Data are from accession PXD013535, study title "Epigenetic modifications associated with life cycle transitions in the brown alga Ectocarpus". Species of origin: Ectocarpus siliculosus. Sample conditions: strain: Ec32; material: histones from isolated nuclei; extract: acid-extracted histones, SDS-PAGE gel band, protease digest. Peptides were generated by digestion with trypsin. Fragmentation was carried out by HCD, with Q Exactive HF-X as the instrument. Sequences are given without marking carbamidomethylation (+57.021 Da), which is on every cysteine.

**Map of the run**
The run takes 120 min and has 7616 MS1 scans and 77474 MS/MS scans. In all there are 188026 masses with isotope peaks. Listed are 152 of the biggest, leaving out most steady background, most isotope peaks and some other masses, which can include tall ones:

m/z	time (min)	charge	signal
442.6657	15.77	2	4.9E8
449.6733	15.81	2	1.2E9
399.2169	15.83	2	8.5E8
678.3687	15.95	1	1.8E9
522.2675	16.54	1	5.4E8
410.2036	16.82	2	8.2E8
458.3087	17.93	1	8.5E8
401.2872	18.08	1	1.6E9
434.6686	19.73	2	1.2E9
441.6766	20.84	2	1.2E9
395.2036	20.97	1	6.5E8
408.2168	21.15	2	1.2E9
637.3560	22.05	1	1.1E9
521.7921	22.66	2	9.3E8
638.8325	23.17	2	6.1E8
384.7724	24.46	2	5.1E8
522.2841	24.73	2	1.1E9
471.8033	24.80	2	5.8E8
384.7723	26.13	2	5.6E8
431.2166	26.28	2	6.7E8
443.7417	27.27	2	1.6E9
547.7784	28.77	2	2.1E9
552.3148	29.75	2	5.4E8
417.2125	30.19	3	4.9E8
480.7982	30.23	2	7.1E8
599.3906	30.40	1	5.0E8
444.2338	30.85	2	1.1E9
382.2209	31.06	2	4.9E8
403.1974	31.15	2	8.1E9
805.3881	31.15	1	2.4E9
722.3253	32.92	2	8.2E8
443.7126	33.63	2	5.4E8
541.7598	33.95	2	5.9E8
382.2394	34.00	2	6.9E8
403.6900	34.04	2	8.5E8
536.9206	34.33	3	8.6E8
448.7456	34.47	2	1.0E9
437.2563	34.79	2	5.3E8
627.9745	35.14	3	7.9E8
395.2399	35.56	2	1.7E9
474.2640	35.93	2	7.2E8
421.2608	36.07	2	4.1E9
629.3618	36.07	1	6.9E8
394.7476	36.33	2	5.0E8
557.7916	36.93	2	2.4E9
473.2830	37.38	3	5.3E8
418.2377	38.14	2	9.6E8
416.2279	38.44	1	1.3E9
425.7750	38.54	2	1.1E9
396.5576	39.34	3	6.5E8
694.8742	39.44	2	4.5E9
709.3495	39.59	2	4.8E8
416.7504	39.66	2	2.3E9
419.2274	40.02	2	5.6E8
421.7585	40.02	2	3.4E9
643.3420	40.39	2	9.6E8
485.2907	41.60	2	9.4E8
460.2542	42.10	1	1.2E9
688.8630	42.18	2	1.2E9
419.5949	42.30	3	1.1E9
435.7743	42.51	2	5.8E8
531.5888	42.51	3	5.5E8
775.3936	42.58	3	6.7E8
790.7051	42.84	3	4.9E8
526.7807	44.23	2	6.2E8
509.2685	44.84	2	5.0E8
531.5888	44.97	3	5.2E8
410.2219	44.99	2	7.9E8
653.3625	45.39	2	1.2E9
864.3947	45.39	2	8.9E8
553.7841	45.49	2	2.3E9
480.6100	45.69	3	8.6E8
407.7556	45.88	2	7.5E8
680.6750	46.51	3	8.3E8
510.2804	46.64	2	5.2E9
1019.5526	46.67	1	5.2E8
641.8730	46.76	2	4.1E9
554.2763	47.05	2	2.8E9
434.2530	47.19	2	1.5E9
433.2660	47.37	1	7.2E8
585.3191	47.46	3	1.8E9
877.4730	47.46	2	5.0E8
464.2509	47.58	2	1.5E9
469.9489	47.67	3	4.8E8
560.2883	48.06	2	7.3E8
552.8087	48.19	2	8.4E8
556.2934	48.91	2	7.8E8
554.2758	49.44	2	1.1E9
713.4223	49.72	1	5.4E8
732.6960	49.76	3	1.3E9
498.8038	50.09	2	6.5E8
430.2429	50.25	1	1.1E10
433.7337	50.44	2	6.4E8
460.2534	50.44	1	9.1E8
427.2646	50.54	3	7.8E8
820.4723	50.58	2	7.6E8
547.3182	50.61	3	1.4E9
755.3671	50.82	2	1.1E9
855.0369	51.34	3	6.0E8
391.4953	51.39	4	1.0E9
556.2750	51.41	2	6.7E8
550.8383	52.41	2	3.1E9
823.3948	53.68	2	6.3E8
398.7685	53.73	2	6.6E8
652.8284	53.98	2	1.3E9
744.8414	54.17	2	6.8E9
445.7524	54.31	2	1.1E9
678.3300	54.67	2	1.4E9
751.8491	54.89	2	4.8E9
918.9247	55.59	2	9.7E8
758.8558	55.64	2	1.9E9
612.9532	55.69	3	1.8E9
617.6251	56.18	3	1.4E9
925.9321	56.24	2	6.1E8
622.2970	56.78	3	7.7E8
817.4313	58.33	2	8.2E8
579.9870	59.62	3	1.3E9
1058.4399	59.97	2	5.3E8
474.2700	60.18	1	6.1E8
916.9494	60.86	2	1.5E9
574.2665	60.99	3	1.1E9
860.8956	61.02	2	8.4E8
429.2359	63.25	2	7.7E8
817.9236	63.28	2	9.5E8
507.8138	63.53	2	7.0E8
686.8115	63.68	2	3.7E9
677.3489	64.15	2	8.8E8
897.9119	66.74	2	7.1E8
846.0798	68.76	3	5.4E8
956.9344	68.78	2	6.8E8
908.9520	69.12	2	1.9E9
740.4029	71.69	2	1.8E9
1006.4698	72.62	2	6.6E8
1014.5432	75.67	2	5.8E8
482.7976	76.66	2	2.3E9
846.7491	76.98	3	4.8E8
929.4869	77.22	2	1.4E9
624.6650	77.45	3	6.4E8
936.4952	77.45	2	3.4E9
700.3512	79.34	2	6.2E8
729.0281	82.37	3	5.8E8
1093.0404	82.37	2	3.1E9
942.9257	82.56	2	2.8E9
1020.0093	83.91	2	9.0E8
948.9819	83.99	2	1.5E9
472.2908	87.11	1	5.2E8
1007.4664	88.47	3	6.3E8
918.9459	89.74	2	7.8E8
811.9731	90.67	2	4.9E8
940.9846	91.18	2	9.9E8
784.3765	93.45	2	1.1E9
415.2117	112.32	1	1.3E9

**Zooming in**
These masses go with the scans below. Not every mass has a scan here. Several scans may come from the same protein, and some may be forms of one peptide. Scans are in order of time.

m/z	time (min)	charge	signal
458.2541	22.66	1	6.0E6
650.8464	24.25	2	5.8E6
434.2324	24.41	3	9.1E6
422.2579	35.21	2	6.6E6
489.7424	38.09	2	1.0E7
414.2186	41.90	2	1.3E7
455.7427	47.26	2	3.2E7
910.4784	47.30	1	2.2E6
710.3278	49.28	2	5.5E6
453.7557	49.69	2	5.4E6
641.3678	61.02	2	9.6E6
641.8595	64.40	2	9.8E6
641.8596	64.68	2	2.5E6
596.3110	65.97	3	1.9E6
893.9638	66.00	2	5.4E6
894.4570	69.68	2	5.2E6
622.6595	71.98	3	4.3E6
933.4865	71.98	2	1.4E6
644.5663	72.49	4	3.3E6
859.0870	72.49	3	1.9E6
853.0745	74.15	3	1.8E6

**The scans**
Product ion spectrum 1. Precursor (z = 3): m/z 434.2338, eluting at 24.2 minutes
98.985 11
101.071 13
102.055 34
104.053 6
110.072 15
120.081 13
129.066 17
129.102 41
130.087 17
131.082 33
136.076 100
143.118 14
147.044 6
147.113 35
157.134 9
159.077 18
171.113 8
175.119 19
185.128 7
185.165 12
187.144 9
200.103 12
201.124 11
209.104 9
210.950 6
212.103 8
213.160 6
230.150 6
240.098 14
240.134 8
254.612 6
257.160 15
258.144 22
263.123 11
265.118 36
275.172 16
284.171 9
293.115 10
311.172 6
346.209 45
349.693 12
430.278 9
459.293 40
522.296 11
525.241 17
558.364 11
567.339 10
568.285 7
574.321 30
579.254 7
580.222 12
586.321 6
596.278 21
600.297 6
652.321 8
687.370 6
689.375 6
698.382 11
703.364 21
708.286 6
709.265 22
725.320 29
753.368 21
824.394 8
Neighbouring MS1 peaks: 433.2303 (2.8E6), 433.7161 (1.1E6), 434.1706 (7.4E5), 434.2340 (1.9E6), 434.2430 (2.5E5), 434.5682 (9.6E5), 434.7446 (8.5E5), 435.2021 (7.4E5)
Putative IDs:
1. EQERAEVLAQK (prob. 99%)
From: WSC domain-containing protein (Esi_0012_0076, D8LDH3)
Marked peaks:
98.985 11 unassigned
101.071 13 imm(Q)
102.055 34 a1
104.053 6 unassigned
110.072 15 unassigned
120.081 13 unassigned
129.066 17 unassigned
129.102 41 y1-18
130.087 17 y1-17
131.082 33 unassigned
136.076 100 unassigned
143.118 14 unassigned
147.044 6 unassigned
147.113 35 y1
157.134 9 unassigned
159.077 18 unassigned
171.113 8 unassigned
175.119 19 unassigned
185.128 7 unassigned
185.165 12 unassigned
187.144 9 unassigned
200.103 12 unassigned
201.124 11 unassigned
209.104 9 unassigned
210.950 6 unassigned
212.103 8 unassigned
213.160 6 unassigned
230.150 6 y4^2
240.098 14 b2-18
240.134 8 unassigned
254.612 6 unassigned
257.160 15 y2-18
258.144 22 y2-17
263.123 11 b4-18^2
265.118 36 unassigned
275.172 16 y2
284.171 9 unassigned
293.115 10 unassigned
311.172 6 unassigned
346.209 45 y3
349.693 12 unassigned
430.278 9 unassigned
459.293 40 y4
522.296 11 y9^2
525.241 17 b4-18
558.364 11 y5
567.339 10 unassigned
568.285 7 unassigned
574.321 30 unassigned
579.254 7 unassigned
580.222 12 unassigned
586.321 6 y10^2
596.278 21 b5-18
600.297 6 unassigned
652.321 8 unassigned
687.370 6 unassigned
689.375 6 unassigned
698.382 11 unassigned
703.364 21 unassigned
708.286 6 unassigned
709.265 22 unassigned
725.320 29 b6-18
753.368 21 unassigned
824.394 8 b7-18

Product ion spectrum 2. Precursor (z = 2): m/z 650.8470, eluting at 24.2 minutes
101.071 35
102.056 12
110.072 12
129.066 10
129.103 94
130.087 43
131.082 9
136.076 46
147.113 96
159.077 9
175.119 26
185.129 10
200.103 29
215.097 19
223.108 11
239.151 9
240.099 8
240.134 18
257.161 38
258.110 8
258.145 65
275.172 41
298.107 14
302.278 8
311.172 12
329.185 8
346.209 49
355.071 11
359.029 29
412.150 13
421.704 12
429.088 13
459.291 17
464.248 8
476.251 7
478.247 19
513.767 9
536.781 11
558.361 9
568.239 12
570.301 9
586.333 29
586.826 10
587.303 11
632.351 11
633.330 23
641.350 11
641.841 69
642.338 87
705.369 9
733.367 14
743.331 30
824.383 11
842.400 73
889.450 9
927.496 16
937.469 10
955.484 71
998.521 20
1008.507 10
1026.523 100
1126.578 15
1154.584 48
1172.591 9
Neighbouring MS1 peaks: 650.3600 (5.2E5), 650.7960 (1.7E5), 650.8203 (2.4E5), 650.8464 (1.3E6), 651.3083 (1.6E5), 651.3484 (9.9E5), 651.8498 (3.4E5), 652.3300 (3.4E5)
The same neutral mass as scan 1, in a different charge state and at about the same time. Recurring here: that scan's y1, y2, y3, y4, y5 and y10^2.
Putative IDs:
1. EQERAEVLAQK (prob. 99%)
From: WSC domain-containing protein (Esi_0012_0076, D8LDH3)
Marked peaks:
101.071 35 imm(Q)
102.056 12 a1
110.072 12 unassigned
129.066 10 unassigned
129.103 94 y1-18
130.087 43 y1-17
131.082 9 unassigned
136.076 46 unassigned
147.113 96 y1
159.077 9 unassigned
175.119 26 unassigned
185.129 10 int LA
200.103 29 int AQ
215.097 19 unassigned
223.108 11 unassigned
239.151 9 unassigned
240.099 8 b2-18
240.134 18 unassigned
257.161 38 y2-18
258.110 8 b2
258.145 65 y2-17
275.172 41 y2
298.107 14 unassigned
302.278 8 unassigned
311.172 12 unassigned
329.185 8 y3-17
346.209 49 y3
355.071 11 unassigned
359.029 29 unassigned
412.150 13 unassigned
421.704 12 b7^2
429.088 13 unassigned
459.291 17 y4
464.248 8 unassigned
476.251 7 unassigned
478.247 19 b8^2
513.767 9 b9^2
536.781 11 unassigned
558.361 9 y5
568.239 12 unassigned
570.301 9 unassigned
586.333 29 y10^2
586.826 10 unassigned
587.303 11 unassigned
632.351 11 unassigned
633.330 23 unassigned
641.350 11 unassigned
641.841 69 p-18^2
642.338 87 p-17^2
705.369 9 unassigned
733.367 14 unassigned
743.331 30 b6
824.383 11 b7-18
842.400 73 b7
889.450 9 unassigned
927.496 16 a8
937.469 10 b8-18
955.484 71 b8
998.521 20 unassigned
1008.507 10 b9-18
1026.523 100 b9
1126.578 15 unassigned
1154.584 48 b10
1172.591 9 unassigned

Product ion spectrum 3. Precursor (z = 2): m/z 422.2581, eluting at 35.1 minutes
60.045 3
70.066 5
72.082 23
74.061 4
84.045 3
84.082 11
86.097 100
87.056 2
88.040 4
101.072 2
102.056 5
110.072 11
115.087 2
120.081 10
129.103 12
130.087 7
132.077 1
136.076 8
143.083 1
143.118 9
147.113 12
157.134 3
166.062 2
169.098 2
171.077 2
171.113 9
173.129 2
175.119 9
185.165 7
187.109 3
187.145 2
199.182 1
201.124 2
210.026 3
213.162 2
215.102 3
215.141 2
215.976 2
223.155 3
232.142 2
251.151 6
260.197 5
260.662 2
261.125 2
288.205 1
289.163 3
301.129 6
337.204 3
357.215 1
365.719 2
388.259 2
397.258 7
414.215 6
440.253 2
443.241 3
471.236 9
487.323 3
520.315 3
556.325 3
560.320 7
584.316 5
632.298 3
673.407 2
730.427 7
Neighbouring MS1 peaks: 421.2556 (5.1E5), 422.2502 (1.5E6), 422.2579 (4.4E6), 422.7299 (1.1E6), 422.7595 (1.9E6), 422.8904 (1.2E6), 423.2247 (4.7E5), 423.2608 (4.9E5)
Putative IDs:
1. LGLYHIK (prob. 99%)
From: WSC domain-containing protein (Esi_0012_0076, D8LDH3)
Marked peaks:
60.045 3 unassigned
70.066 5 unassigned
72.082 23 unassigned
74.061 4 unassigned
84.045 3 unassigned
84.082 11 imm(K-17)
86.097 100 imm(L/I)
87.056 2 unassigned
88.040 4 unassigned
101.072 2 unassigned
102.056 5 unassigned
110.072 11 imm(H)
115.087 2 unassigned
120.081 10 unassigned
129.103 12 y1-18
130.087 7 y1-17
132.077 1 unassigned
136.076 8 imm(Y)
143.083 1 unassigned
143.118 9 a2
147.113 12 y1
157.134 3 unassigned
166.062 2 unassigned
169.098 2 unassigned
171.077 2 unassigned
171.113 9 b2
173.129 2 unassigned
175.119 9 unassigned
185.165 7 unassigned
187.109 3 unassigned
187.145 2 unassigned
199.182 1 unassigned
201.124 2 unassigned
210.026 3 unassigned
213.162 2 unassigned
215.102 3 unassigned
215.141 2 unassigned
215.976 2 unassigned
223.155 3 int HI-28
232.142 2 unassigned
251.151 6 int HI
260.197 5 y2
260.662 2 unassigned
261.125 2 unassigned
288.205 1 unassigned
289.163 3 unassigned
301.129 6 int YH
337.204 3 y5^2
357.215 1 unassigned
365.719 2 y6^2
388.259 2 unassigned
397.258 7 y3
414.215 6 int LYH
440.253 2 unassigned
443.241 3 unassigned
471.236 9 int GLYH
487.323 3 unassigned
520.315 3 unassigned
556.325 3 a5
560.320 7 y4
584.316 5 b5
632.298 3 unassigned
673.407 2 y5
730.427 7 y6

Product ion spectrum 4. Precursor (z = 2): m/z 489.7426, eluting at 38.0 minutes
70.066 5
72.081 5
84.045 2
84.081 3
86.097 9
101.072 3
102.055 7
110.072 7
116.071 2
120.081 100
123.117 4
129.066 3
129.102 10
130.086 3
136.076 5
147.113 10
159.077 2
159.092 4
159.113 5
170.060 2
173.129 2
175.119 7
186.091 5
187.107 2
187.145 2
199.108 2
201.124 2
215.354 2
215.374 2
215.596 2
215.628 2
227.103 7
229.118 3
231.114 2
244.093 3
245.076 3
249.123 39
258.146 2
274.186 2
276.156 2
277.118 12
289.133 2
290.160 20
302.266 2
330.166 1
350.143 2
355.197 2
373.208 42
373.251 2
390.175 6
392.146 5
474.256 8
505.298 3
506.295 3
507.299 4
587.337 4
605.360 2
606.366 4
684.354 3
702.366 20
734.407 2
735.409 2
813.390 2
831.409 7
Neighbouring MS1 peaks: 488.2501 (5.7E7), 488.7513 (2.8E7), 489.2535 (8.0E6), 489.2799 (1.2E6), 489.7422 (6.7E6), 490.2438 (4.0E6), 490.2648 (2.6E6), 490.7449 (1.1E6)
Putative IDs:
1. FEDLTPEK (prob. 99%)
From: WSC domain-containing protein (Esi_0012_0076, D8LDH3)
Marked peaks:
70.066 5 imm(P)
72.081 5 unassigned
84.045 2 imm(E-18)
84.081 3 imm(K-17)
86.097 9 imm(L/I)
101.072 3 unassigned
102.055 7 imm(E)
110.072 7 unassigned
116.071 2 unassigned
120.081 100 imm(F)
123.117 4 unassigned
129.066 3 unassigned
129.102 10 y1-18
130.086 3 y1-17
136.076 5 unassigned
147.113 10 y1
159.077 2 unassigned
159.092 4 unassigned
159.113 5 unassigned
170.060 2 unassigned
173.129 2 unassigned
175.119 7 unassigned
186.091 5 unassigned
187.107 2 unassigned
187.145 2 unassigned
199.108 2 int TP
201.124 2 unassigned
215.354 2 unassigned
215.374 2 unassigned
215.596 2 unassigned
215.628 2 unassigned
227.103 7 int PE
229.118 3 y4-17^2
231.114 2 unassigned
244.093 3 unassigned
245.076 3 int ED
249.123 39 a2
258.146 2 y2-18
274.186 2 unassigned
276.156 2 y2
277.118 12 b2
289.133 2 unassigned
290.160 20 unassigned
302.266 2 unassigned
330.166 1 int DLT
350.143 2 unassigned
355.197 2 y3-18
373.208 42 y3
373.251 2 unassigned
390.175 6 unassigned
392.146 5 b3
474.256 8 y4
505.298 3 unassigned
506.295 3 unassigned
507.299 4 unassigned
587.337 4 y5
605.360 2 unassigned
606.366 4 unassigned
684.354 3 y6-18
702.366 20 y6
734.407 2 unassigned
735.409 2 unassigned
813.390 2 unassigned
831.409 7 y7

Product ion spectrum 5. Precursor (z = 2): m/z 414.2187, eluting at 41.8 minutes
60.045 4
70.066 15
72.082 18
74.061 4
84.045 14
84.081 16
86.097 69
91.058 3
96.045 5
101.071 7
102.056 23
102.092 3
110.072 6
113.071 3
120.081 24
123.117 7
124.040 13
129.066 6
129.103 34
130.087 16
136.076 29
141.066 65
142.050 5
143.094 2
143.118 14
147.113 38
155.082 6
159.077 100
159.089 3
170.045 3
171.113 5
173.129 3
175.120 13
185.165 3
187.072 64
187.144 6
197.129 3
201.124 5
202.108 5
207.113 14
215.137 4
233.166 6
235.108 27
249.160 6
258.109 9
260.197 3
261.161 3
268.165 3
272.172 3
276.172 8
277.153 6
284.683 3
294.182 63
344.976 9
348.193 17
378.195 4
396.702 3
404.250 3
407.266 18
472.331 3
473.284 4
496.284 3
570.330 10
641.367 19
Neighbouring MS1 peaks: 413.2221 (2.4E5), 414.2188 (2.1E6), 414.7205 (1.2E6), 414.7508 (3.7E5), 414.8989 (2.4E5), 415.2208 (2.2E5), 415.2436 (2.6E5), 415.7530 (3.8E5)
Putative IDs:
1. GEAYIFK (prob. 80%)
2. something unlisted (prob. 20%)
From: WSC domain-containing protein (Esi_0012_0076, D8LDH3), if the peptide is right
Marked peaks:
60.045 4 unassigned
70.066 15 unassigned
72.082 18 unassigned
74.061 4 unassigned
84.045 14 imm(E-18)
84.081 16 imm(K-17)
86.097 69 imm(L/I)
91.058 3 unassigned
96.045 5 unassigned
101.071 7 unassigned
102.056 23 imm(E)
102.092 3 unassigned
110.072 6 unassigned
113.071 3 unassigned
120.081 24 imm(F)
123.117 7 unassigned
124.040 13 unassigned
129.066 6 unassigned
129.103 34 y1-18
130.087 16 y1-17
136.076 29 imm(Y)
141.066 65 unassigned
142.050 5 unassigned
143.094 2 unassigned
143.118 14 unassigned
147.113 38 y1
155.082 6 unassigned
159.077 100 a2
159.089 3 unassigned
170.045 3 unassigned
171.113 5 unassigned
173.129 3 unassigned
175.120 13 unassigned
185.165 3 unassigned
187.072 64 b2
187.144 6 unassigned
197.129 3 unassigned
201.124 5 unassigned
202.108 5 unassigned
207.113 14 int AY-28
215.137 4 unassigned
233.166 6 int IF-28
235.108 27 int AY
249.160 6 unassigned
258.109 9 b3
260.197 3 unassigned
261.161 3 int IF
268.165 3 unassigned
272.172 3 unassigned
276.172 8 y2-18
277.153 6 y2-17
284.683 3 unassigned
294.182 63 y2
344.976 9 unassigned
348.193 17 int AYI
378.195 4 unassigned
396.702 3 unassigned
404.250 3 unassigned
407.266 18 y3
472.331 3 unassigned
473.284 4 unassigned
496.284 3 unassigned
570.330 10 y4
641.367 19 y5

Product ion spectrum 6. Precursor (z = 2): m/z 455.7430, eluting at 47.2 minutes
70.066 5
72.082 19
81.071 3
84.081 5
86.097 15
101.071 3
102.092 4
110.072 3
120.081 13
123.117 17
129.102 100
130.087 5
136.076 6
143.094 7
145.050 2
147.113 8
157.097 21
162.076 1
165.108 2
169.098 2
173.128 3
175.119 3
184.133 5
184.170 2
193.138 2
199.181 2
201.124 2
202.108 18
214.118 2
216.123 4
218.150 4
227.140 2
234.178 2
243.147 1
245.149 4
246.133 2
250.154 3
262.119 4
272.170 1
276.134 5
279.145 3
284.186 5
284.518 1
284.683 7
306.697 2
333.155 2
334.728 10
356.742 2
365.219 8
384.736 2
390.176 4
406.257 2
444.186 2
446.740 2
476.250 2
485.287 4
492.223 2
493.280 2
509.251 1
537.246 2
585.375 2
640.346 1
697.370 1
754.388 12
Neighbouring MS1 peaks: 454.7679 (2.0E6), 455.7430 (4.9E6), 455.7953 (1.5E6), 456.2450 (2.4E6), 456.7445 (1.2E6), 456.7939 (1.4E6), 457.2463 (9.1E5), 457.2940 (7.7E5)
Putative IDs:
1. GVGGFQFAK (prob. 99%)
From: WSC domain-containing protein (Esi_0012_0076, D8LDH3)
Marked peaks:
70.066 5 unassigned
72.082 19 imm(V)
81.071 3 unassigned
84.081 5 imm(K-17)
86.097 15 unassigned
101.071 3 imm(Q)
102.092 4 unassigned
110.072 3 unassigned
120.081 13 imm(F)
123.117 17 unassigned
129.102 100 a2
130.087 5 y1-17
136.076 6 unassigned
143.094 7 unassigned
145.050 2 unassigned
147.113 8 y1
157.097 21 b2
162.076 1 unassigned
165.108 2 unassigned
169.098 2 unassigned
173.128 3 unassigned
175.119 3 unassigned
184.133 5 unassigned
184.170 2 unassigned
193.138 2 unassigned
199.181 2 unassigned
201.124 2 y2-17
202.108 18 unassigned
214.118 2 b3
216.123 4 unassigned
218.150 4 y2
227.140 2 unassigned
234.178 2 unassigned
243.147 1 unassigned
245.149 4 unassigned
246.133 2 unassigned
250.154 3 unassigned
262.119 4 int GGF
272.170 1 unassigned
276.134 5 int FQ
279.145 3 unassigned
284.186 5 unassigned
284.518 1 unassigned
284.683 7 unassigned
306.697 2 unassigned
333.155 2 int GFQ
334.728 10 unassigned
356.742 2 unassigned
365.219 8 y3
384.736 2 unassigned
390.176 4 int GGFQ
406.257 2 unassigned
444.186 2 unassigned
446.740 2 p-18^2
476.250 2 y4-17
485.287 4 unassigned
492.223 2 unassigned
493.280 2 y4
509.251 1 unassigned
537.246 2 unassigned
585.375 2 unassigned
640.346 1 y5
697.370 1 y6
754.388 12 y7

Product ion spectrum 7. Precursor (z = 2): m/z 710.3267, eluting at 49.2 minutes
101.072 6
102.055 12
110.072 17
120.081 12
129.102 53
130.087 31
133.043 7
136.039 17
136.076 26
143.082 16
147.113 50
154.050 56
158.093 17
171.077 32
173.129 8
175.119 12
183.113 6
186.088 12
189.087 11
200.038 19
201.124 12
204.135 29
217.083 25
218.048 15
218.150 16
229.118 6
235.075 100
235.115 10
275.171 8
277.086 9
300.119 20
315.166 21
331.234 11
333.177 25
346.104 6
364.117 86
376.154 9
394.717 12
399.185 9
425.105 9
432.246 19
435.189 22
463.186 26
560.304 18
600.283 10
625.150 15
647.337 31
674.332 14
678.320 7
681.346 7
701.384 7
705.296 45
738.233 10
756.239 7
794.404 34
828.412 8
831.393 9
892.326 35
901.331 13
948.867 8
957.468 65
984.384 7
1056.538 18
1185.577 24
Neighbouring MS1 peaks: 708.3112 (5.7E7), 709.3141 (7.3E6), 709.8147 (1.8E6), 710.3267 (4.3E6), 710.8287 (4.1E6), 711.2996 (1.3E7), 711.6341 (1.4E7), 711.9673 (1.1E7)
Putative IDs:
1. SM[Oxidation]EVYFSGAVEGK (prob. 99%)
From: WSC domain-containing protein (Esi_0012_0076, D8LDH3)
Marked peaks:
101.072 6 unassigned
102.055 12 imm(E)
110.072 17 unassigned
120.081 12 imm(F)
129.102 53 y1-18
130.087 31 y1-17
133.043 7 unassigned
136.039 17 unassigned
136.076 26 imm(Y)
143.082 16 unassigned
147.113 50 y1
154.050 56 unassigned
158.093 17 unassigned
171.077 32 b2-64
173.129 8 unassigned
175.119 12 unassigned
183.113 6 unassigned
186.088 12 unassigned
189.087 11 unassigned
200.038 19 unassigned
201.124 12 int EV-28
204.135 29 y2
217.083 25 unassigned
218.048 15 unassigned
218.150 16 unassigned
229.118 6 int EV
235.075 100 b2
235.115 10 unassigned
275.171 8 unassigned
277.086 9 int M[Oxidation]E
300.119 20 b3-64
315.166 21 y3-18
331.234 11 unassigned
333.177 25 y3
346.104 6 b3-18
364.117 86 b3
376.154 9 int M[Oxidation]EV
394.717 12 unassigned
399.185 9 b4-64
425.105 9 unassigned
432.246 19 y4
435.189 22 a4
463.186 26 b4
560.304 18 y6
600.283 10 unassigned
625.150 15 unassigned
647.337 31 y7
674.332 14 unassigned
678.320 7 unassigned
681.346 7 unassigned
701.384 7 unassigned
705.296 45 unassigned
738.233 10 unassigned
756.239 7 unassigned
794.404 34 y8
828.412 8 unassigned
831.393 9 unassigned
892.326 35 unassigned
901.331 13 unassigned
948.867 8 unassigned
957.468 65 y9
984.384 7 unassigned
1056.538 18 y10
1185.577 24 y11

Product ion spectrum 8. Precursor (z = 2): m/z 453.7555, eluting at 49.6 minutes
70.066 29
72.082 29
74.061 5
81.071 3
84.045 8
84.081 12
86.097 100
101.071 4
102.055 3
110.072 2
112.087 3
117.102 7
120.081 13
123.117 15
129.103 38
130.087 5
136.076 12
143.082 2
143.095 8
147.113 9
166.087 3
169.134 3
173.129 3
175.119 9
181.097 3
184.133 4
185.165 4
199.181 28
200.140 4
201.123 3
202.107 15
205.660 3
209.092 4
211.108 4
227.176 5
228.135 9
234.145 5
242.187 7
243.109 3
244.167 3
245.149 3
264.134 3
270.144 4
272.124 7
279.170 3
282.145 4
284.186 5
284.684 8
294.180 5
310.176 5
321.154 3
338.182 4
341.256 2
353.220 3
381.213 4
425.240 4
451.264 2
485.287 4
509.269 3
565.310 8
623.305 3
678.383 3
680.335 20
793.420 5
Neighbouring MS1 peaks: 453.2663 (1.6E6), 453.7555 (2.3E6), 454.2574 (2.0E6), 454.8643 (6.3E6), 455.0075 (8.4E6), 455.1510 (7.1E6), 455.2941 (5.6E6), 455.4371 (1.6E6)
Putative IDs:
1. LLDNIYR (prob. 99%)
From: WSC domain-containing protein (Esi_0012_0076, D8LDH3)
Marked peaks:
70.066 29 unassigned
72.082 29 unassigned
74.061 5 unassigned
81.071 3 unassigned
84.045 8 unassigned
84.081 12 unassigned
86.097 100 imm(L/I)
101.071 4 unassigned
102.055 3 unassigned
110.072 2 unassigned
112.087 3 imm(R-17)
117.102 7 unassigned
120.081 13 unassigned
123.117 15 unassigned
129.103 38 unassigned
130.087 5 unassigned
136.076 12 imm(Y)
143.082 2 unassigned
143.095 8 unassigned
147.113 9 unassigned
166.087 3 unassigned
169.134 3 unassigned
173.129 3 unassigned
175.119 9 y1
181.097 3 unassigned
184.133 4 unassigned
185.165 4 unassigned
199.181 28 a2
200.140 4 unassigned
201.123 3 unassigned
202.107 15 unassigned
205.660 3 unassigned
209.092 4 unassigned
211.108 4 unassigned
227.176 5 b2
228.135 9 unassigned
234.145 5 unassigned
242.187 7 unassigned
243.109 3 unassigned
244.167 3 unassigned
245.149 3 unassigned
264.134 3 unassigned
270.144 4 unassigned
272.124 7 unassigned
279.170 3 unassigned
282.145 4 unassigned
284.186 5 unassigned
284.684 8 unassigned
294.180 5 unassigned
310.176 5 unassigned
321.154 3 y2-17
338.182 4 y2
341.256 2 unassigned
353.220 3 unassigned
381.213 4 unassigned
425.240 4 unassigned
451.264 2 y3
485.287 4 unassigned
509.269 3 unassigned
565.310 8 y4
623.305 3 unassigned
678.383 3 unassigned
680.335 20 y5
793.420 5 y6

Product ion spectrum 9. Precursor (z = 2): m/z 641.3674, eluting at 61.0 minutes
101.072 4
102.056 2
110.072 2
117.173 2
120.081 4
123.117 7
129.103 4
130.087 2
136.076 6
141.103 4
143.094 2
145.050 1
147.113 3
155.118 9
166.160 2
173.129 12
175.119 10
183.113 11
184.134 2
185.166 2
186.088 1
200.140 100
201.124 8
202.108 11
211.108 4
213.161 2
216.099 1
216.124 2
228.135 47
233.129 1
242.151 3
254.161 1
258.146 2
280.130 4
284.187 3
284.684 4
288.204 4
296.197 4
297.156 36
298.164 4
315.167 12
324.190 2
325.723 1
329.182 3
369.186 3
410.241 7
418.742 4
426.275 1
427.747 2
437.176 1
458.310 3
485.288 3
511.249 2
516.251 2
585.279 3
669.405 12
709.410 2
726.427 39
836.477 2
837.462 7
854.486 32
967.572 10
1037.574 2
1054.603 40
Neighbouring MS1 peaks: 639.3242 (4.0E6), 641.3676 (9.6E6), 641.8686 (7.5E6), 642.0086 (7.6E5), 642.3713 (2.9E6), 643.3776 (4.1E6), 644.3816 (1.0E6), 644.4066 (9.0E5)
Putative IDs:
1. NISIQGPNGLLR (prob. 99%)
From: WSC domain-containing protein (Esi_0012_0076, D8LDH3)
Marked peaks:
101.072 4 imm(Q)
102.056 2 unassigned
110.072 2 unassigned
117.173 2 unassigned
120.081 4 unassigned
123.117 7 unassigned
129.103 4 unassigned
130.087 2 unassigned
136.076 6 unassigned
141.103 4 unassigned
143.094 2 unassigned
145.050 1 unassigned
147.113 3 unassigned
155.118 9 unassigned
166.160 2 unassigned
173.129 12 int IS-28
175.119 10 y1
183.113 11 int IS-18
184.134 2 unassigned
185.166 2 unassigned
186.088 1 int QG
200.140 100 a2
201.124 8 int IS
202.108 11 unassigned
211.108 4 b2-17
213.161 2 unassigned
216.099 1 unassigned
216.124 2 unassigned
228.135 47 b2
233.129 1 unassigned
242.151 3 int IQ
254.161 1 unassigned
258.146 2 unassigned
280.130 4 unassigned
284.187 3 unassigned
284.684 4 unassigned
288.204 4 y2
296.197 4 unassigned
297.156 36 b3-18
298.164 4 unassigned
315.167 12 b3
324.190 2 unassigned
325.723 1 unassigned
329.182 3 int SIQ
369.186 3 unassigned
410.241 7 b4-18
418.742 4 unassigned
426.275 1 unassigned
427.747 2 y8^2
437.176 1 unassigned
458.310 3 y4
485.288 3 unassigned
511.249 2 unassigned
516.251 2 unassigned
585.279 3 unassigned
669.405 12 y6
709.410 2 unassigned
726.427 39 y7
836.477 2 unassigned
837.462 7 y8-17
854.486 32 y8
967.572 10 y9
1037.574 2 y10-17
1054.603 40 y10

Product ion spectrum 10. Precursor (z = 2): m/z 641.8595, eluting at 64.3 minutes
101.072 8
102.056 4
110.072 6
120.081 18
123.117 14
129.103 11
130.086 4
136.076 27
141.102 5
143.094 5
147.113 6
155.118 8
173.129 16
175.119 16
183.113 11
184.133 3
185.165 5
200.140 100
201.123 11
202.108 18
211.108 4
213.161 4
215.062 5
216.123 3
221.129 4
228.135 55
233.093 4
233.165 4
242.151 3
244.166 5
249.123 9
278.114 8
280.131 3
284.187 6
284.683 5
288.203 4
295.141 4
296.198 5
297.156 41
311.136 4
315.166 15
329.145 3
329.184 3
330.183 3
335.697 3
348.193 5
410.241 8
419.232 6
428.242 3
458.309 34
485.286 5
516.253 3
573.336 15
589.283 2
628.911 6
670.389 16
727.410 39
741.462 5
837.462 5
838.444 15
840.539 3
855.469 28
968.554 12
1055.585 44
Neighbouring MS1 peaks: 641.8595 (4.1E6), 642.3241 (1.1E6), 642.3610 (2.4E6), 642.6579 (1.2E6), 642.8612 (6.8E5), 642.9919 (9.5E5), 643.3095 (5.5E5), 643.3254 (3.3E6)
Relative to scan 9, the neutral mass is about 0.98 Da heavier. Shared peaks include scan 9's b2, b3, y1, y2 and y4. Shifted by that mass: scan 9's y6 to 670.389, y7 to 727.410, y8 to 855.469, y9 to 968.554, y10 to 1055.585.
Putative IDs:
1. NISIQGPN[Deamidated]GLLR (prob. 99%)
From: WSC domain-containing protein (Esi_0012_0076, D8LDH3)
Marked peaks:
101.072 8 imm(Q)
102.056 4 unassigned
110.072 6 unassigned
120.081 18 unassigned
123.117 14 unassigned
129.103 11 unassigned
130.086 4 unassigned
136.076 27 unassigned
141.102 5 unassigned
143.094 5 unassigned
147.113 6 unassigned
155.118 8 unassigned
173.129 16 int IS-28
175.119 16 y1
183.113 11 int IS-18
184.133 3 unassigned
185.165 5 unassigned
200.140 100 a2
201.123 11 int IS
202.108 18 unassigned
211.108 4 b2-17
213.161 4 unassigned
215.062 5 unassigned
216.123 3 unassigned
221.129 4 unassigned
228.135 55 b2
233.093 4 unassigned
233.165 4 unassigned
242.151 3 int IQ
244.166 5 unassigned
249.123 9 unassigned
278.114 8 unassigned
280.131 3 unassigned
284.187 6 unassigned
284.683 5 unassigned
288.203 4 y2
295.141 4 unassigned
296.198 5 unassigned
297.156 41 b3-18
311.136 4 unassigned
315.166 15 b3
329.145 3 unassigned
329.184 3 int SIQ
330.183 3 unassigned
335.697 3 y6^2
348.193 5 unassigned
410.241 8 b4-18
419.232 6 unassigned
428.242 3 unassigned
458.309 34 y4
485.286 5 unassigned
516.253 3 unassigned
573.336 15 y5
589.283 2 unassigned
628.911 6 unassigned
670.389 16 y6
727.410 39 y7
741.462 5 unassigned
837.462 5 unassigned
838.444 15 y8-17
840.539 3 unassigned
855.469 28 y8
968.554 12 y9
1055.585 44 y10

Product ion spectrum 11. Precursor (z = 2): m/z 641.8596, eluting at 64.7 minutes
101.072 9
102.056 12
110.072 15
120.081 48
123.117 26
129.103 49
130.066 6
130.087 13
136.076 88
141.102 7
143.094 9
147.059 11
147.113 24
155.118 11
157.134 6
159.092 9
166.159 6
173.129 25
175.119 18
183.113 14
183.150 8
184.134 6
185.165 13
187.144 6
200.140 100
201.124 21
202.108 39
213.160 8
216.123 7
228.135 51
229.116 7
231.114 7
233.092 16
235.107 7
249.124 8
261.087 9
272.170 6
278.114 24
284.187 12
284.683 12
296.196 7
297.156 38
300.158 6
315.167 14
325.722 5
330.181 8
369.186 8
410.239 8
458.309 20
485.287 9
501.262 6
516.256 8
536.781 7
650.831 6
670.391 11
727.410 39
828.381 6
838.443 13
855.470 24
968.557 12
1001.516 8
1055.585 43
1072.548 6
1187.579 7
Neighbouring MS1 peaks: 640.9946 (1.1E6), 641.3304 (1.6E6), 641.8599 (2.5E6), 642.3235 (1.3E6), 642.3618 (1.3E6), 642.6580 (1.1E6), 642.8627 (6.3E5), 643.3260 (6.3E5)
The same precursor as scan 10 and at about the same time. Recurring here: scan 10's b3, y1, y4, y6, y7, y8, y9 and y10.
Putative IDs:
1. NISIQGPN[Deamidated]GLLR (prob. 98%)
From: WSC domain-containing protein (Esi_0012_0076, D8LDH3)
Marked peaks:
101.072 9 imm(Q)
102.056 12 unassigned
110.072 15 unassigned
120.081 48 unassigned
123.117 26 unassigned
129.103 49 unassigned
130.066 6 unassigned
130.087 13 unassigned
136.076 88 unassigned
141.102 7 unassigned
143.094 9 unassigned
147.059 11 unassigned
147.113 24 unassigned
155.118 11 unassigned
157.134 6 unassigned
159.092 9 unassigned
166.159 6 unassigned
173.129 25 unassigned
175.119 18 y1
183.113 14 unassigned
183.150 8 unassigned
184.134 6 unassigned
185.165 13 unassigned
187.144 6 unassigned
200.140 100 a2
201.124 21 unassigned
202.108 39 unassigned
213.160 8 unassigned
216.123 7 unassigned
228.135 51 b2
229.116 7 unassigned
231.114 7 unassigned
233.092 16 unassigned
235.107 7 unassigned
249.124 8 unassigned
261.087 9 unassigned
272.170 6 unassigned
278.114 24 unassigned
284.187 12 unassigned
284.683 12 unassigned
296.196 7 unassigned
297.156 38 b3-18
300.158 6 unassigned
315.167 14 b3
325.722 5 unassigned
330.181 8 unassigned
369.186 8 unassigned
410.239 8 b4-18
458.309 20 y4
485.287 9 unassigned
501.262 6 unassigned
516.256 8 unassigned
536.781 7 unassigned
650.831 6 unassigned
670.391 11 y6
727.410 39 y7
828.381 6 unassigned
838.443 13 y8-17
855.470 24 y8
968.557 12 y9
1001.516 8 unassigned
1055.585 43 y10
1072.548 6 unassigned
1187.579 7 unassigned

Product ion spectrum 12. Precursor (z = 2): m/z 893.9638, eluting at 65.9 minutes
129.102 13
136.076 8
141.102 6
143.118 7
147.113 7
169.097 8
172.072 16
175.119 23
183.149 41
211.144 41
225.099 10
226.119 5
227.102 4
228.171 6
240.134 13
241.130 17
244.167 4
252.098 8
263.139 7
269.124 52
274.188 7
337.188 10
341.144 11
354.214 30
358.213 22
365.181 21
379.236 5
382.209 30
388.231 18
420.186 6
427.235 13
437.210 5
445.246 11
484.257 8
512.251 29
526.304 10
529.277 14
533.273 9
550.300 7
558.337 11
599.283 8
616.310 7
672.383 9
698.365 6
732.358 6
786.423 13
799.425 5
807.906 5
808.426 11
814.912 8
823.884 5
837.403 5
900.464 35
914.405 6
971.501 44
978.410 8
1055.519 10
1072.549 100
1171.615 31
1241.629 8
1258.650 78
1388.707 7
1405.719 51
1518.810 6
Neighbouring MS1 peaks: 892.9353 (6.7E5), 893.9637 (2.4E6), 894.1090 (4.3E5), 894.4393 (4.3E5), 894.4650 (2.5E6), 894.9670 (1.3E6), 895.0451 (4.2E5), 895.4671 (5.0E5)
Putative IDs:
1. GNPLFSVTANNNGINVR (prob. 98%)
From: WSC domain-containing protein (Esi_0012_0076, D8LDH3)
Marked peaks:
129.102 13 unassigned
136.076 8 unassigned
141.102 6 unassigned
143.118 7 unassigned
147.113 7 unassigned
169.097 8 unassigned
172.072 16 b2
175.119 23 y1
183.149 41 int PL-28
211.144 41 int PL
225.099 10 unassigned
226.119 5 unassigned
227.102 4 unassigned
228.171 6 unassigned
240.134 13 unassigned
241.130 17 a3
244.167 4 unassigned
252.098 8 b3-17
263.139 7 unassigned
269.124 52 b3
274.188 7 y2
337.188 10 unassigned
341.144 11 unassigned
354.214 30 a4
358.213 22 int PLF
365.181 21 b4-17
379.236 5 unassigned
382.209 30 b4
388.231 18 y3
420.186 6 unassigned
427.235 13 unassigned
437.210 5 unassigned
445.246 11 int PLFS
484.257 8 unassigned
512.251 29 b5-17
526.304 10 unassigned
529.277 14 b5
533.273 9 unassigned
550.300 7 unassigned
558.337 11 y5
599.283 8 b6-17
616.310 7 b6
672.383 9 y6
698.365 6 unassigned
732.358 6 unassigned
786.423 13 y7
799.425 5 y15-18^2
807.906 5 unassigned
808.426 11 y15^2
814.912 8 unassigned
823.884 5 unassigned
837.403 5 unassigned
900.464 35 y8
914.405 6 unassigned
971.501 44 y9
978.410 8 unassigned
1055.519 10 y10-17
1072.549 100 y10
1171.615 31 y11
1241.629 8 y12-17
1258.650 78 y12
1388.707 7 unassigned
1405.719 51 y13
1518.810 6 y14

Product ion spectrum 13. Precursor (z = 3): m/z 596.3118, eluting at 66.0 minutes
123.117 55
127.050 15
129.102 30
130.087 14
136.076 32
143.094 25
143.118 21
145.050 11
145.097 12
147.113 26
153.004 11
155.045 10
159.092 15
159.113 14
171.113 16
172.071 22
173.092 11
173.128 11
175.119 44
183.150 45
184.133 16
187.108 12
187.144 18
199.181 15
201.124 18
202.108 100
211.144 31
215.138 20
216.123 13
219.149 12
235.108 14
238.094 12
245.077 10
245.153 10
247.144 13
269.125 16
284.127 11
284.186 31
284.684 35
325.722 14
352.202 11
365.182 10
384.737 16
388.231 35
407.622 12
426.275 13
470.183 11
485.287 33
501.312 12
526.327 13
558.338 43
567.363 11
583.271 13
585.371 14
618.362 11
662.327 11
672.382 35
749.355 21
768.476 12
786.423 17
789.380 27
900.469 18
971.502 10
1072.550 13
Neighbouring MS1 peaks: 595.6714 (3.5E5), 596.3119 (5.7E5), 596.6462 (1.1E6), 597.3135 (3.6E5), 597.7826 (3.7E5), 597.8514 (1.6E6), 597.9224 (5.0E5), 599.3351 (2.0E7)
The same neutral mass as scan 12, at another charge and at about the same time. Shared peaks include that scan's y1, y3, y5, y6, y7, y8, y9 and y10.
Putative IDs:
1. GNPLFSVTANNNGINVR (prob. 99%)
From: WSC domain-containing protein (Esi_0012_0076, D8LDH3)
Marked peaks:
123.117 55 unassigned
127.050 15 unassigned
129.102 30 unassigned
130.087 14 unassigned
136.076 32 unassigned
143.094 25 unassigned
143.118 21 unassigned
145.050 11 unassigned
145.097 12 unassigned
147.113 26 unassigned
153.004 11 unassigned
155.045 10 b2-17
159.092 15 unassigned
159.113 14 unassigned
171.113 16 unassigned
172.071 22 b2
173.092 11 unassigned
173.128 11 unassigned
175.119 44 y1
183.150 45 unassigned
184.133 16 unassigned
187.108 12 unassigned
187.144 18 unassigned
199.181 15 unassigned
201.124 18 unassigned
202.108 100 unassigned
211.144 31 unassigned
215.138 20 unassigned
216.123 13 unassigned
219.149 12 unassigned
235.108 14 unassigned
238.094 12 unassigned
245.077 10 unassigned
245.153 10 unassigned
247.144 13 unassigned
269.125 16 b3
284.127 11 unassigned
284.186 31 unassigned
284.684 35 unassigned
325.722 14 unassigned
352.202 11 unassigned
365.182 10 b4-17
384.737 16 unassigned
388.231 35 y3
407.622 12 unassigned
426.275 13 unassigned
470.183 11 unassigned
485.287 33 unassigned
501.312 12 y4
526.327 13 unassigned
558.338 43 y5
567.363 11 unassigned
583.271 13 unassigned
585.371 14 unassigned
618.362 11 unassigned
662.327 11 unassigned
672.382 35 y6
749.355 21 unassigned
768.476 12 unassigned
786.423 17 y7
789.380 27 unassigned
900.469 18 y8
971.502 10 y9
1072.550 13 y10

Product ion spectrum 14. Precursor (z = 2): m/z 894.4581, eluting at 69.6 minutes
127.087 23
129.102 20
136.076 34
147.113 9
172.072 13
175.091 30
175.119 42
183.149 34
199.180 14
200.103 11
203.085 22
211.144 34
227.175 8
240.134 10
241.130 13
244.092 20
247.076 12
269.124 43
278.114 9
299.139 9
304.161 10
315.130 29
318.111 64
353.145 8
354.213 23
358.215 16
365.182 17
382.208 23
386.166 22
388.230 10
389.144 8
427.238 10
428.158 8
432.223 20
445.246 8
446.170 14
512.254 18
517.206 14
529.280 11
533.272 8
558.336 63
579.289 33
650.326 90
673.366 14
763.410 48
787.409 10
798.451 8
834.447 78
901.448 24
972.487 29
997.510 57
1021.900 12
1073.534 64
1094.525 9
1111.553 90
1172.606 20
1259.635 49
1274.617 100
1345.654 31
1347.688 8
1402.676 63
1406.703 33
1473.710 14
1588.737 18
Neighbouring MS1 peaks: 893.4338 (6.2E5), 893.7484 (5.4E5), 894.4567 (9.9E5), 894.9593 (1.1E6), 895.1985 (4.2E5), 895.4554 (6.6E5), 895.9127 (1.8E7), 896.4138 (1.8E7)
Compared with scan 13, this peptide measures about 0.99 Da heavier. The peaks in common include that scan's b2, b3, y1, y3 and y5. Moved by the same mass: scan 13's y6 to 673.366, y7 to 787.409, y8 to 901.448, y9 to 972.487, y10 to 1073.534.
Putative IDs:
1. GNPLFSVTANNN[Deamidated]GINVR (prob. 99%)
From: WSC domain-containing protein (Esi_0012_0076, D8LDH3)
Marked peaks:
127.087 23 unassigned
129.102 20 unassigned
136.076 34 unassigned
147.113 9 unassigned
172.072 13 b2
175.091 30 unassigned
175.119 42 y1
183.149 34 unassigned
199.180 14 unassigned
200.103 11 unassigned
203.085 22 unassigned
211.144 34 unassigned
227.175 8 unassigned
240.134 10 unassigned
241.130 13 a3
244.092 20 unassigned
247.076 12 unassigned
269.124 43 b3
278.114 9 unassigned
299.139 9 unassigned
304.161 10 unassigned
315.130 29 unassigned
318.111 64 unassigned
353.145 8 unassigned
354.213 23 a4
358.215 16 int PLF
365.182 17 b4-17
382.208 23 b4
386.166 22 unassigned
388.230 10 y3
389.144 8 unassigned
427.238 10 unassigned
428.158 8 unassigned
432.223 20 unassigned
445.246 8 int PLFS
446.170 14 unassigned
512.254 18 b5-17
517.206 14 unassigned
529.280 11 b5
533.272 8 unassigned
558.336 63 y5
579.289 33 unassigned
650.326 90 unassigned
673.366 14 y6
763.410 48 unassigned
787.409 10 y7
798.451 8 unassigned
834.447 78 unassigned
901.448 24 y8
972.487 29 y9
997.510 57 unassigned
1021.900 12 unassigned
1073.534 64 y10
1094.525 9 unassigned
1111.553 90 unassigned
1172.606 20 y11
1259.635 49 y12
1274.617 100 unassigned
1345.654 31 unassigned
1347.688 8 unassigned
1402.676 63 unassigned
1406.703 33 y13
1473.710 14 unassigned
1588.737 18 unassigned

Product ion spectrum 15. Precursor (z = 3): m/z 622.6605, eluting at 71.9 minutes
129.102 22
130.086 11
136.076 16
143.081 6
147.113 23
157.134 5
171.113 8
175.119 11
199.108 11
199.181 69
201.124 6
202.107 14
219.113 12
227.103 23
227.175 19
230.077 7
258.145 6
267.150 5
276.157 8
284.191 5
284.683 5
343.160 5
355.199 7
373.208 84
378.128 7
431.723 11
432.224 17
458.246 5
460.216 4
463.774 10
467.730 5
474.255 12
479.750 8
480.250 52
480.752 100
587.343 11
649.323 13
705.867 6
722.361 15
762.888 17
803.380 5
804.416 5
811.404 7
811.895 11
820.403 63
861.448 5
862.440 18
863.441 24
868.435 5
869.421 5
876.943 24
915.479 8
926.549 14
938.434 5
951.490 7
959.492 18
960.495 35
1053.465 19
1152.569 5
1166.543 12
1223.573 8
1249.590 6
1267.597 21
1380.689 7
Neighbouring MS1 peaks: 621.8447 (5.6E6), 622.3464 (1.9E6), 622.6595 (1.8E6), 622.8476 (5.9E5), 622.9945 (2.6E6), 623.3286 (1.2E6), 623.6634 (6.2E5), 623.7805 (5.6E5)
Against scan 4, this peptide measures about 887.49 Da heavier. Recurring here: scan 4's y1, y2, y3, y4 and y5.
Putative IDs:
1. LLDNIYRFEDLTPEK (prob. 99%)
From: WSC domain-containing protein (Esi_0012_0076, D8LDH3)
Marked peaks:
129.102 22 y1-18
130.086 11 y1-17
136.076 16 imm(Y)
143.081 6 unassigned
147.113 23 y1
157.134 5 unassigned
171.113 8 int TP-28
175.119 11 unassigned
199.108 11 int TP
199.181 69 a2
201.124 6 unassigned
202.107 14 unassigned
219.113 12 unassigned
227.103 23 int PE
227.175 19 b2
230.077 7 int DN
258.145 6 y2-18
267.150 5 unassigned
276.157 8 y2
284.191 5 unassigned
284.683 5 unassigned
343.160 5 int LDN
355.199 7 y3-18
373.208 84 y3
378.128 7 unassigned
431.723 11 unassigned
432.224 17 unassigned
458.246 5 unassigned
460.216 4 unassigned
463.774 10 unassigned
467.730 5 unassigned
474.255 12 y4
479.750 8 unassigned
480.250 52 unassigned
480.752 100 unassigned
587.343 11 y5
649.323 13 y10^2
705.867 6 y11^2
722.361 15 unassigned
762.888 17 y12^2
803.380 5 unassigned
804.416 5 unassigned
811.404 7 y13-18^2
811.895 11 y13-17^2
820.403 63 y13^2
861.448 5 unassigned
862.440 18 unassigned
863.441 24 unassigned
868.435 5 y14-17^2
869.421 5 unassigned
876.943 24 y14^2
915.479 8 unassigned
926.549 14 unassigned
938.434 5 unassigned
951.490 7 unassigned
959.492 18 unassigned
960.495 35 unassigned
1053.465 19 unassigned
1152.569 5 unassigned
1166.543 12 unassigned
1223.573 8 unassigned
1249.590 6 unassigned
1267.597 21 unassigned
1380.689 7 unassigned

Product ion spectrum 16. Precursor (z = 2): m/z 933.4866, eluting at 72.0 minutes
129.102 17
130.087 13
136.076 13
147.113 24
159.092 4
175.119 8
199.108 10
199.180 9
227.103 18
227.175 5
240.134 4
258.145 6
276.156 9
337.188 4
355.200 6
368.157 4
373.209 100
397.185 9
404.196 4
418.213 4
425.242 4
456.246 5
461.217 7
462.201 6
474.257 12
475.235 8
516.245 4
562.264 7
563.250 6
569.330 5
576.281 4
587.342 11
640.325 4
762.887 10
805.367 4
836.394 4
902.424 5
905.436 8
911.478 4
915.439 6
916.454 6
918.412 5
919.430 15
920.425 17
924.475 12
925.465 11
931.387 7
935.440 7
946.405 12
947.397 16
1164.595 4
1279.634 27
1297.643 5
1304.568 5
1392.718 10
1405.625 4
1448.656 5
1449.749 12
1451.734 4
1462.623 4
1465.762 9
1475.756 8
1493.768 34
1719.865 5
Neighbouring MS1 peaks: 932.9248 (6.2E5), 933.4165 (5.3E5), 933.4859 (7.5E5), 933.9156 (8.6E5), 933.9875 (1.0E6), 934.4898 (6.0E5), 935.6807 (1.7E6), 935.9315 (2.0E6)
The same neutral mass as scan 15, in a different charge state and at about the same time. Shared peaks include scan 15's b2, y1, y2, y3, y4, y5 and y12^2.
Putative IDs:
1. LLDNIYRFEDLTPEK (prob. 99%)
From: WSC domain-containing protein (Esi_0012_0076, D8LDH3)
Marked peaks:
129.102 17 y1-18
130.087 13 y1-17
136.076 13 imm(Y)
147.113 24 y1
159.092 4 unassigned
175.119 8 unassigned
199.108 10 int TP
199.180 9 a2
227.103 18 int PE
227.175 5 b2
240.134 4 unassigned
258.145 6 y2-18
276.156 9 y2
337.188 4 unassigned
355.200 6 y3-18
368.157 4 unassigned
373.209 100 y3
397.185 9 unassigned
404.196 4 unassigned
418.213 4 unassigned
425.242 4 unassigned
456.246 5 b4
461.217 7 unassigned
462.201 6 unassigned
474.257 12 y4
475.235 8 unassigned
516.245 4 unassigned
562.264 7 unassigned
563.250 6 unassigned
569.330 5 b5
576.281 4 unassigned
587.342 11 y5
640.325 4 b10^2
762.887 10 y12^2
805.367 4 unassigned
836.394 4 unassigned
902.424 5 unassigned
905.436 8 unassigned
911.478 4 unassigned
915.439 6 unassigned
916.454 6 unassigned
918.412 5 unassigned
919.430 15 unassigned
920.425 17 unassigned
924.475 12 p-18^2
925.465 11 unassigned
931.387 7 unassigned
935.440 7 unassigned
946.405 12 unassigned
947.397 16 unassigned
1164.595 4 unassigned
1279.634 27 b10
1297.643 5 y10
1304.568 5 unassigned
1392.718 10 b11
1405.625 4 unassigned
1448.656 5 unassigned
1449.749 12 unassigned
1451.734 4 unassigned
1462.623 4 unassigned
1465.762 9 a12
1475.756 8 b12-18
1493.768 34 b12
1719.865 5 b14

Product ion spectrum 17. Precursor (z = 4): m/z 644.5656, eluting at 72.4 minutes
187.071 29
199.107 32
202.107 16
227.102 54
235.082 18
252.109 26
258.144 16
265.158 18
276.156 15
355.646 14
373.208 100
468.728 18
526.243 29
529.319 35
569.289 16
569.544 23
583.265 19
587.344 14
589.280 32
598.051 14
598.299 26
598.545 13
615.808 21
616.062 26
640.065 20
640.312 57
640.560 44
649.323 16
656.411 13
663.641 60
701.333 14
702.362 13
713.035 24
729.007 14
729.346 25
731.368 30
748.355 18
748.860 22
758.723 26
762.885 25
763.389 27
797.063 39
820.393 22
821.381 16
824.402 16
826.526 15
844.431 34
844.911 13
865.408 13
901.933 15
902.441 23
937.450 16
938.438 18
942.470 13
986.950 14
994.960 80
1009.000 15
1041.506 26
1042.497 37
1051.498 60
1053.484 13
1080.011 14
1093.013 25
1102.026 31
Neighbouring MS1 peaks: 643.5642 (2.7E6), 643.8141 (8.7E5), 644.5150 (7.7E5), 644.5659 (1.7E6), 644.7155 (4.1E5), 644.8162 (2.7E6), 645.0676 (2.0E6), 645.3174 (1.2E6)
Against scan 15, this peptide measures about 709.27 Da heavier. The peaks in common include that scan's y2, y3, y5, y10^2, y12^2 and y13^2.
Putative IDs:
1. DADHDRLLDNIYRFEDLTPEK (prob. 99%)
From: WSC domain-containing protein (Esi_0012_0076, D8LDH3)
Marked peaks:
187.071 29 b2
199.107 32 int TP
202.107 16 unassigned
227.102 54 int PE
235.082 18 unassigned
252.109 26 unassigned
258.144 16 y2-18
265.158 18 unassigned
276.156 15 y2
355.646 14 b6^2
373.208 100 y3
468.728 18 b8^2
526.243 29 b9^2
529.319 35 unassigned
569.289 16 y18^4
569.544 23 y18^4 isotope
583.265 19 b10^2
587.344 14 y5
589.280 32 unassigned
598.051 14 y19^4
598.299 26 y19^4 isotope
598.545 13 y19^4 2nd isotope
615.808 21 y20^4
616.062 26 y20^4 isotope
640.065 20 p-18^4
640.312 57 p-17^4
640.560 44 p-17^4 isotope
649.323 16 y10^2
656.411 13 unassigned
663.641 60 b16^3
701.333 14 b17^3
702.362 13 y6
713.035 24 y17^3
729.007 14 unassigned
729.346 25 unassigned
731.368 30 unassigned
748.355 18 unassigned
748.860 22 unassigned
758.723 26 y18^3
762.885 25 y12^2
763.389 27 y12^2 isotope
797.063 39 y19^3
820.393 22 y13^2
821.381 16 unassigned
824.402 16 unassigned
826.526 15 unassigned
844.431 34 unassigned
844.911 13 unassigned
865.408 13 unassigned
901.933 15 unassigned
902.441 23 unassigned
937.450 16 b15^2
938.438 18 unassigned
942.470 13 unassigned
986.950 14 unassigned
994.960 80 b16^2
1009.000 15 unassigned
1041.506 26 unassigned
1042.497 37 b17-18^2
1051.498 60 unassigned
1053.484 13 unassigned
1080.011 14 unassigned
1093.013 25 b18-18^2
1102.026 31 b18^2

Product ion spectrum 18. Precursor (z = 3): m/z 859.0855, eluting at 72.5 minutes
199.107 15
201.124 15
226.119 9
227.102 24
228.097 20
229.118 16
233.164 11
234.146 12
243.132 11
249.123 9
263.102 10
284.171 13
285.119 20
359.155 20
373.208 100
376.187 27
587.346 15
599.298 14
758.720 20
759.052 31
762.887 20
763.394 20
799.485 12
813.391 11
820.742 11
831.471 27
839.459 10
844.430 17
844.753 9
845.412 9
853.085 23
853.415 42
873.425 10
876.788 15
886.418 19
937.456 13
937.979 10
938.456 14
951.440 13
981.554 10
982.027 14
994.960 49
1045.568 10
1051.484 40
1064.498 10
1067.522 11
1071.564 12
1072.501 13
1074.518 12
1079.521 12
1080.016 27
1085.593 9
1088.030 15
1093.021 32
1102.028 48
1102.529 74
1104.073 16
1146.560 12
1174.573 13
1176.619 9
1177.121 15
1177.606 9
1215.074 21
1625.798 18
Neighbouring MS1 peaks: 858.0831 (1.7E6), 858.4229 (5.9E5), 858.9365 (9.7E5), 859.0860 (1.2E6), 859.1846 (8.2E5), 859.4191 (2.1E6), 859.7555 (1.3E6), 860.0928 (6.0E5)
Same neutral mass as scan 17, at another charge and at about the same time. The peaks in common include scan 17's b15^2, b16^2, b18^2, y3, y5, y12^2 and y18^3.
Putative IDs:
1. DADHDRLLDNIYRFEDLTPEK (prob. 90%)
From: WSC domain-containing protein (Esi_0012_0076, D8LDH3)
Marked peaks:
199.107 15 unassigned
201.124 15 unassigned
226.119 9 unassigned
227.102 24 unassigned
228.097 20 unassigned
229.118 16 y4-17^2
233.164 11 unassigned
234.146 12 unassigned
243.132 11 unassigned
249.123 9 unassigned
263.102 10 unassigned
284.171 13 unassigned
285.119 20 unassigned
359.155 20 unassigned
373.208 100 y3
376.187 27 unassigned
587.346 15 y5
599.298 14 unassigned
758.720 20 y18^3
759.052 31 y18^3 isotope
762.887 20 y12^2
763.394 20 y12^2 isotope
799.485 12 unassigned
813.391 11 y7-18
820.742 11 y20^3
831.471 27 unassigned
839.459 10 unassigned
844.430 17 unassigned
844.753 9 unassigned
845.412 9 unassigned
853.085 23 p-18^3
853.415 42 p-17^3
873.425 10 unassigned
876.788 15 unassigned
886.418 19 unassigned
937.456 13 b15^2
937.979 10 unassigned
938.456 14 unassigned
951.440 13 unassigned
981.554 10 unassigned
982.027 14 unassigned
994.960 49 b16^2
1045.568 10 unassigned
1051.484 40 b9
1064.498 10 unassigned
1067.522 11 unassigned
1071.564 12 unassigned
1072.501 13 unassigned
1074.518 12 unassigned
1079.521 12 unassigned
1080.016 27 unassigned
1085.593 9 unassigned
1088.030 15 unassigned
1093.021 32 b18-18^2
1102.028 48 b18^2
1102.529 74 b18^2 isotope
1104.073 16 unassigned
1146.560 12 unassigned
1174.573 13 unassigned
1176.619 9 unassigned
1177.121 15 unassigned
1177.606 9 unassigned
1215.074 21 b20^2
1625.798 18 unassigned

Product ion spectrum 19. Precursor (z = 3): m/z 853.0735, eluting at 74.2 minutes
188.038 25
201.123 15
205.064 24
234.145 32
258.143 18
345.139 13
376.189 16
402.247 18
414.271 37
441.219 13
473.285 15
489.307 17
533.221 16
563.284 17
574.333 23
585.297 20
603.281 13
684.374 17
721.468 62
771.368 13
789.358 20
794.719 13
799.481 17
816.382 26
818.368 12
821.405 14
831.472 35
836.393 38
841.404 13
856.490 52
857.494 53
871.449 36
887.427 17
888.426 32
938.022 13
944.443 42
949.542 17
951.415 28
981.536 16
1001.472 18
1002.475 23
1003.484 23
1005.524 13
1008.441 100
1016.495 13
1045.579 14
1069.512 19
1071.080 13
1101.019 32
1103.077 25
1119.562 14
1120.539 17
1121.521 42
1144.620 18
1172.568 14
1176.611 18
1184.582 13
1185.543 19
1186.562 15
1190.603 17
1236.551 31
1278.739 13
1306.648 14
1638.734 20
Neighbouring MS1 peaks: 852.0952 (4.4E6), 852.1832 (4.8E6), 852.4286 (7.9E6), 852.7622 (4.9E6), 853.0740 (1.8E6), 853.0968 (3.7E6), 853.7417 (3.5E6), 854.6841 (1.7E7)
Putative IDs:
1. AVWPSSYKPVAWNDDADTIM[Oxidation]FK (prob. 35%)
2. something unlisted (prob. 65%)
From: WSC domain-containing protein (Esi_0012_0076, D8LDH3), if the peptide is right
Marked peaks:
188.038 25 unassigned
201.123 15 unassigned
205.064 24 unassigned
234.145 32 unassigned
258.143 18 unassigned
345.139 13 unassigned
376.189 16 unassigned
402.247 18 unassigned
414.271 37 unassigned
441.219 13 y3
473.285 15 unassigned
489.307 17 unassigned
533.221 16 unassigned
563.284 17 unassigned
574.333 23 unassigned
585.297 20 b11-17^2
603.281 13 unassigned
684.374 17 unassigned
721.468 62 unassigned
771.368 13 unassigned
789.358 20 unassigned
794.719 13 unassigned
799.481 17 unassigned
816.382 26 unassigned
818.368 12 unassigned
821.405 14 unassigned
831.472 35 unassigned
836.393 38 unassigned
841.404 13 y7
856.490 52 unassigned
857.494 53 unassigned
871.449 36 unassigned
887.427 17 unassigned
888.426 32 unassigned
938.022 13 unassigned
944.443 42 unassigned
949.542 17 unassigned
951.415 28 unassigned
981.536 16 unassigned
1001.472 18 unassigned
1002.475 23 b18^2
1003.484 23 unassigned
1005.524 13 unassigned
1008.441 100 unassigned
1016.495 13 unassigned
1045.579 14 unassigned
1069.512 19 unassigned
1071.080 13 unassigned
1101.019 32 y19^2
1103.077 25 unassigned
1119.562 14 unassigned
1120.539 17 unassigned
1121.521 42 y10-64
1144.620 18 unassigned
1172.568 14 unassigned
1176.611 18 unassigned
1184.582 13 unassigned
1185.543 19 y20-17^2
1186.562 15 unassigned
1190.603 17 unassigned
1236.551 31 unassigned
1278.739 13 unassigned
1306.648 14 unassigned
1638.734 20 y14

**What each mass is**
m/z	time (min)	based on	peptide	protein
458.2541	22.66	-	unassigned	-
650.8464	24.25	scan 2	EQERAEVLAQK	WSC domain-containing protein (D8LDH3)
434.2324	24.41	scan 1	EQERAEVLAQK	WSC domain-containing protein (D8LDH3)
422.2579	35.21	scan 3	LGLYHIK	WSC domain-containing protein (D8LDH3)
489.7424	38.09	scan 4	FEDLTPEK	WSC domain-containing protein (D8LDH3)
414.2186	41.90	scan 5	GEAYIFK (uncertain)	WSC domain-containing protein (D8LDH3), if the peptide is right
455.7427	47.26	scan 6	GVGGFQFAK	WSC domain-containing protein (D8LDH3)
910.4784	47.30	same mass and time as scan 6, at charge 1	GVGGFQFAK	WSC domain-containing protein (D8LDH3)
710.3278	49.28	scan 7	SM[Oxidation]EVYFSGAVEGK	WSC domain-containing protein (D8LDH3)
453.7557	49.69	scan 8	LLDNIYR	WSC domain-containing protein (D8LDH3)
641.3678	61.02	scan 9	NISIQGPNGLLR	WSC domain-containing protein (D8LDH3)
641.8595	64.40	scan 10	NISIQGPN[Deamidated]GLLR	WSC domain-containing protein (D8LDH3)
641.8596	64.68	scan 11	NISIQGPN[Deamidated]GLLR	WSC domain-containing protein (D8LDH3)
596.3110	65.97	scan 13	GNPLFSVTANNNGINVR	WSC domain-containing protein (D8LDH3)
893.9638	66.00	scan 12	GNPLFSVTANNNGINVR	WSC domain-containing protein (D8LDH3)
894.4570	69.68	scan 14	GNPLFSVTANNN[Deamidated]GINVR	WSC domain-containing protein (D8LDH3)
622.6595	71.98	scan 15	LLDNIYRFEDLTPEK	WSC domain-containing protein (D8LDH3)
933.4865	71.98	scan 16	LLDNIYRFEDLTPEK	WSC domain-containing protein (D8LDH3)
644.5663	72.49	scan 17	DADHDRLLDNIYRFEDLTPEK	WSC domain-containing protein (D8LDH3)
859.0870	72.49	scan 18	DADHDRLLDNIYRFEDLTPEK	WSC domain-containing protein (D8LDH3)
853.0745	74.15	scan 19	AVWPSSYKPVAWNDDADTIM[Oxidation]FK (only a guess)	WSC domain-containing protein (D8LDH3), if the peptide is right

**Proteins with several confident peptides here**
- Scans 1, 2, 3, 4, 6, 7, 8, 9, 10, 11, 12, 13, 14, 15, 16, 17 and 18: 10 peptides of WSC domain-containing protein (Esi_0012_0076, D8LDH3). These scans cover residues 101-120, 159-175, 212-224, 247-253, 265-276 and 299-319 of its 439 residues. Scans 5 and 19 may belong here too.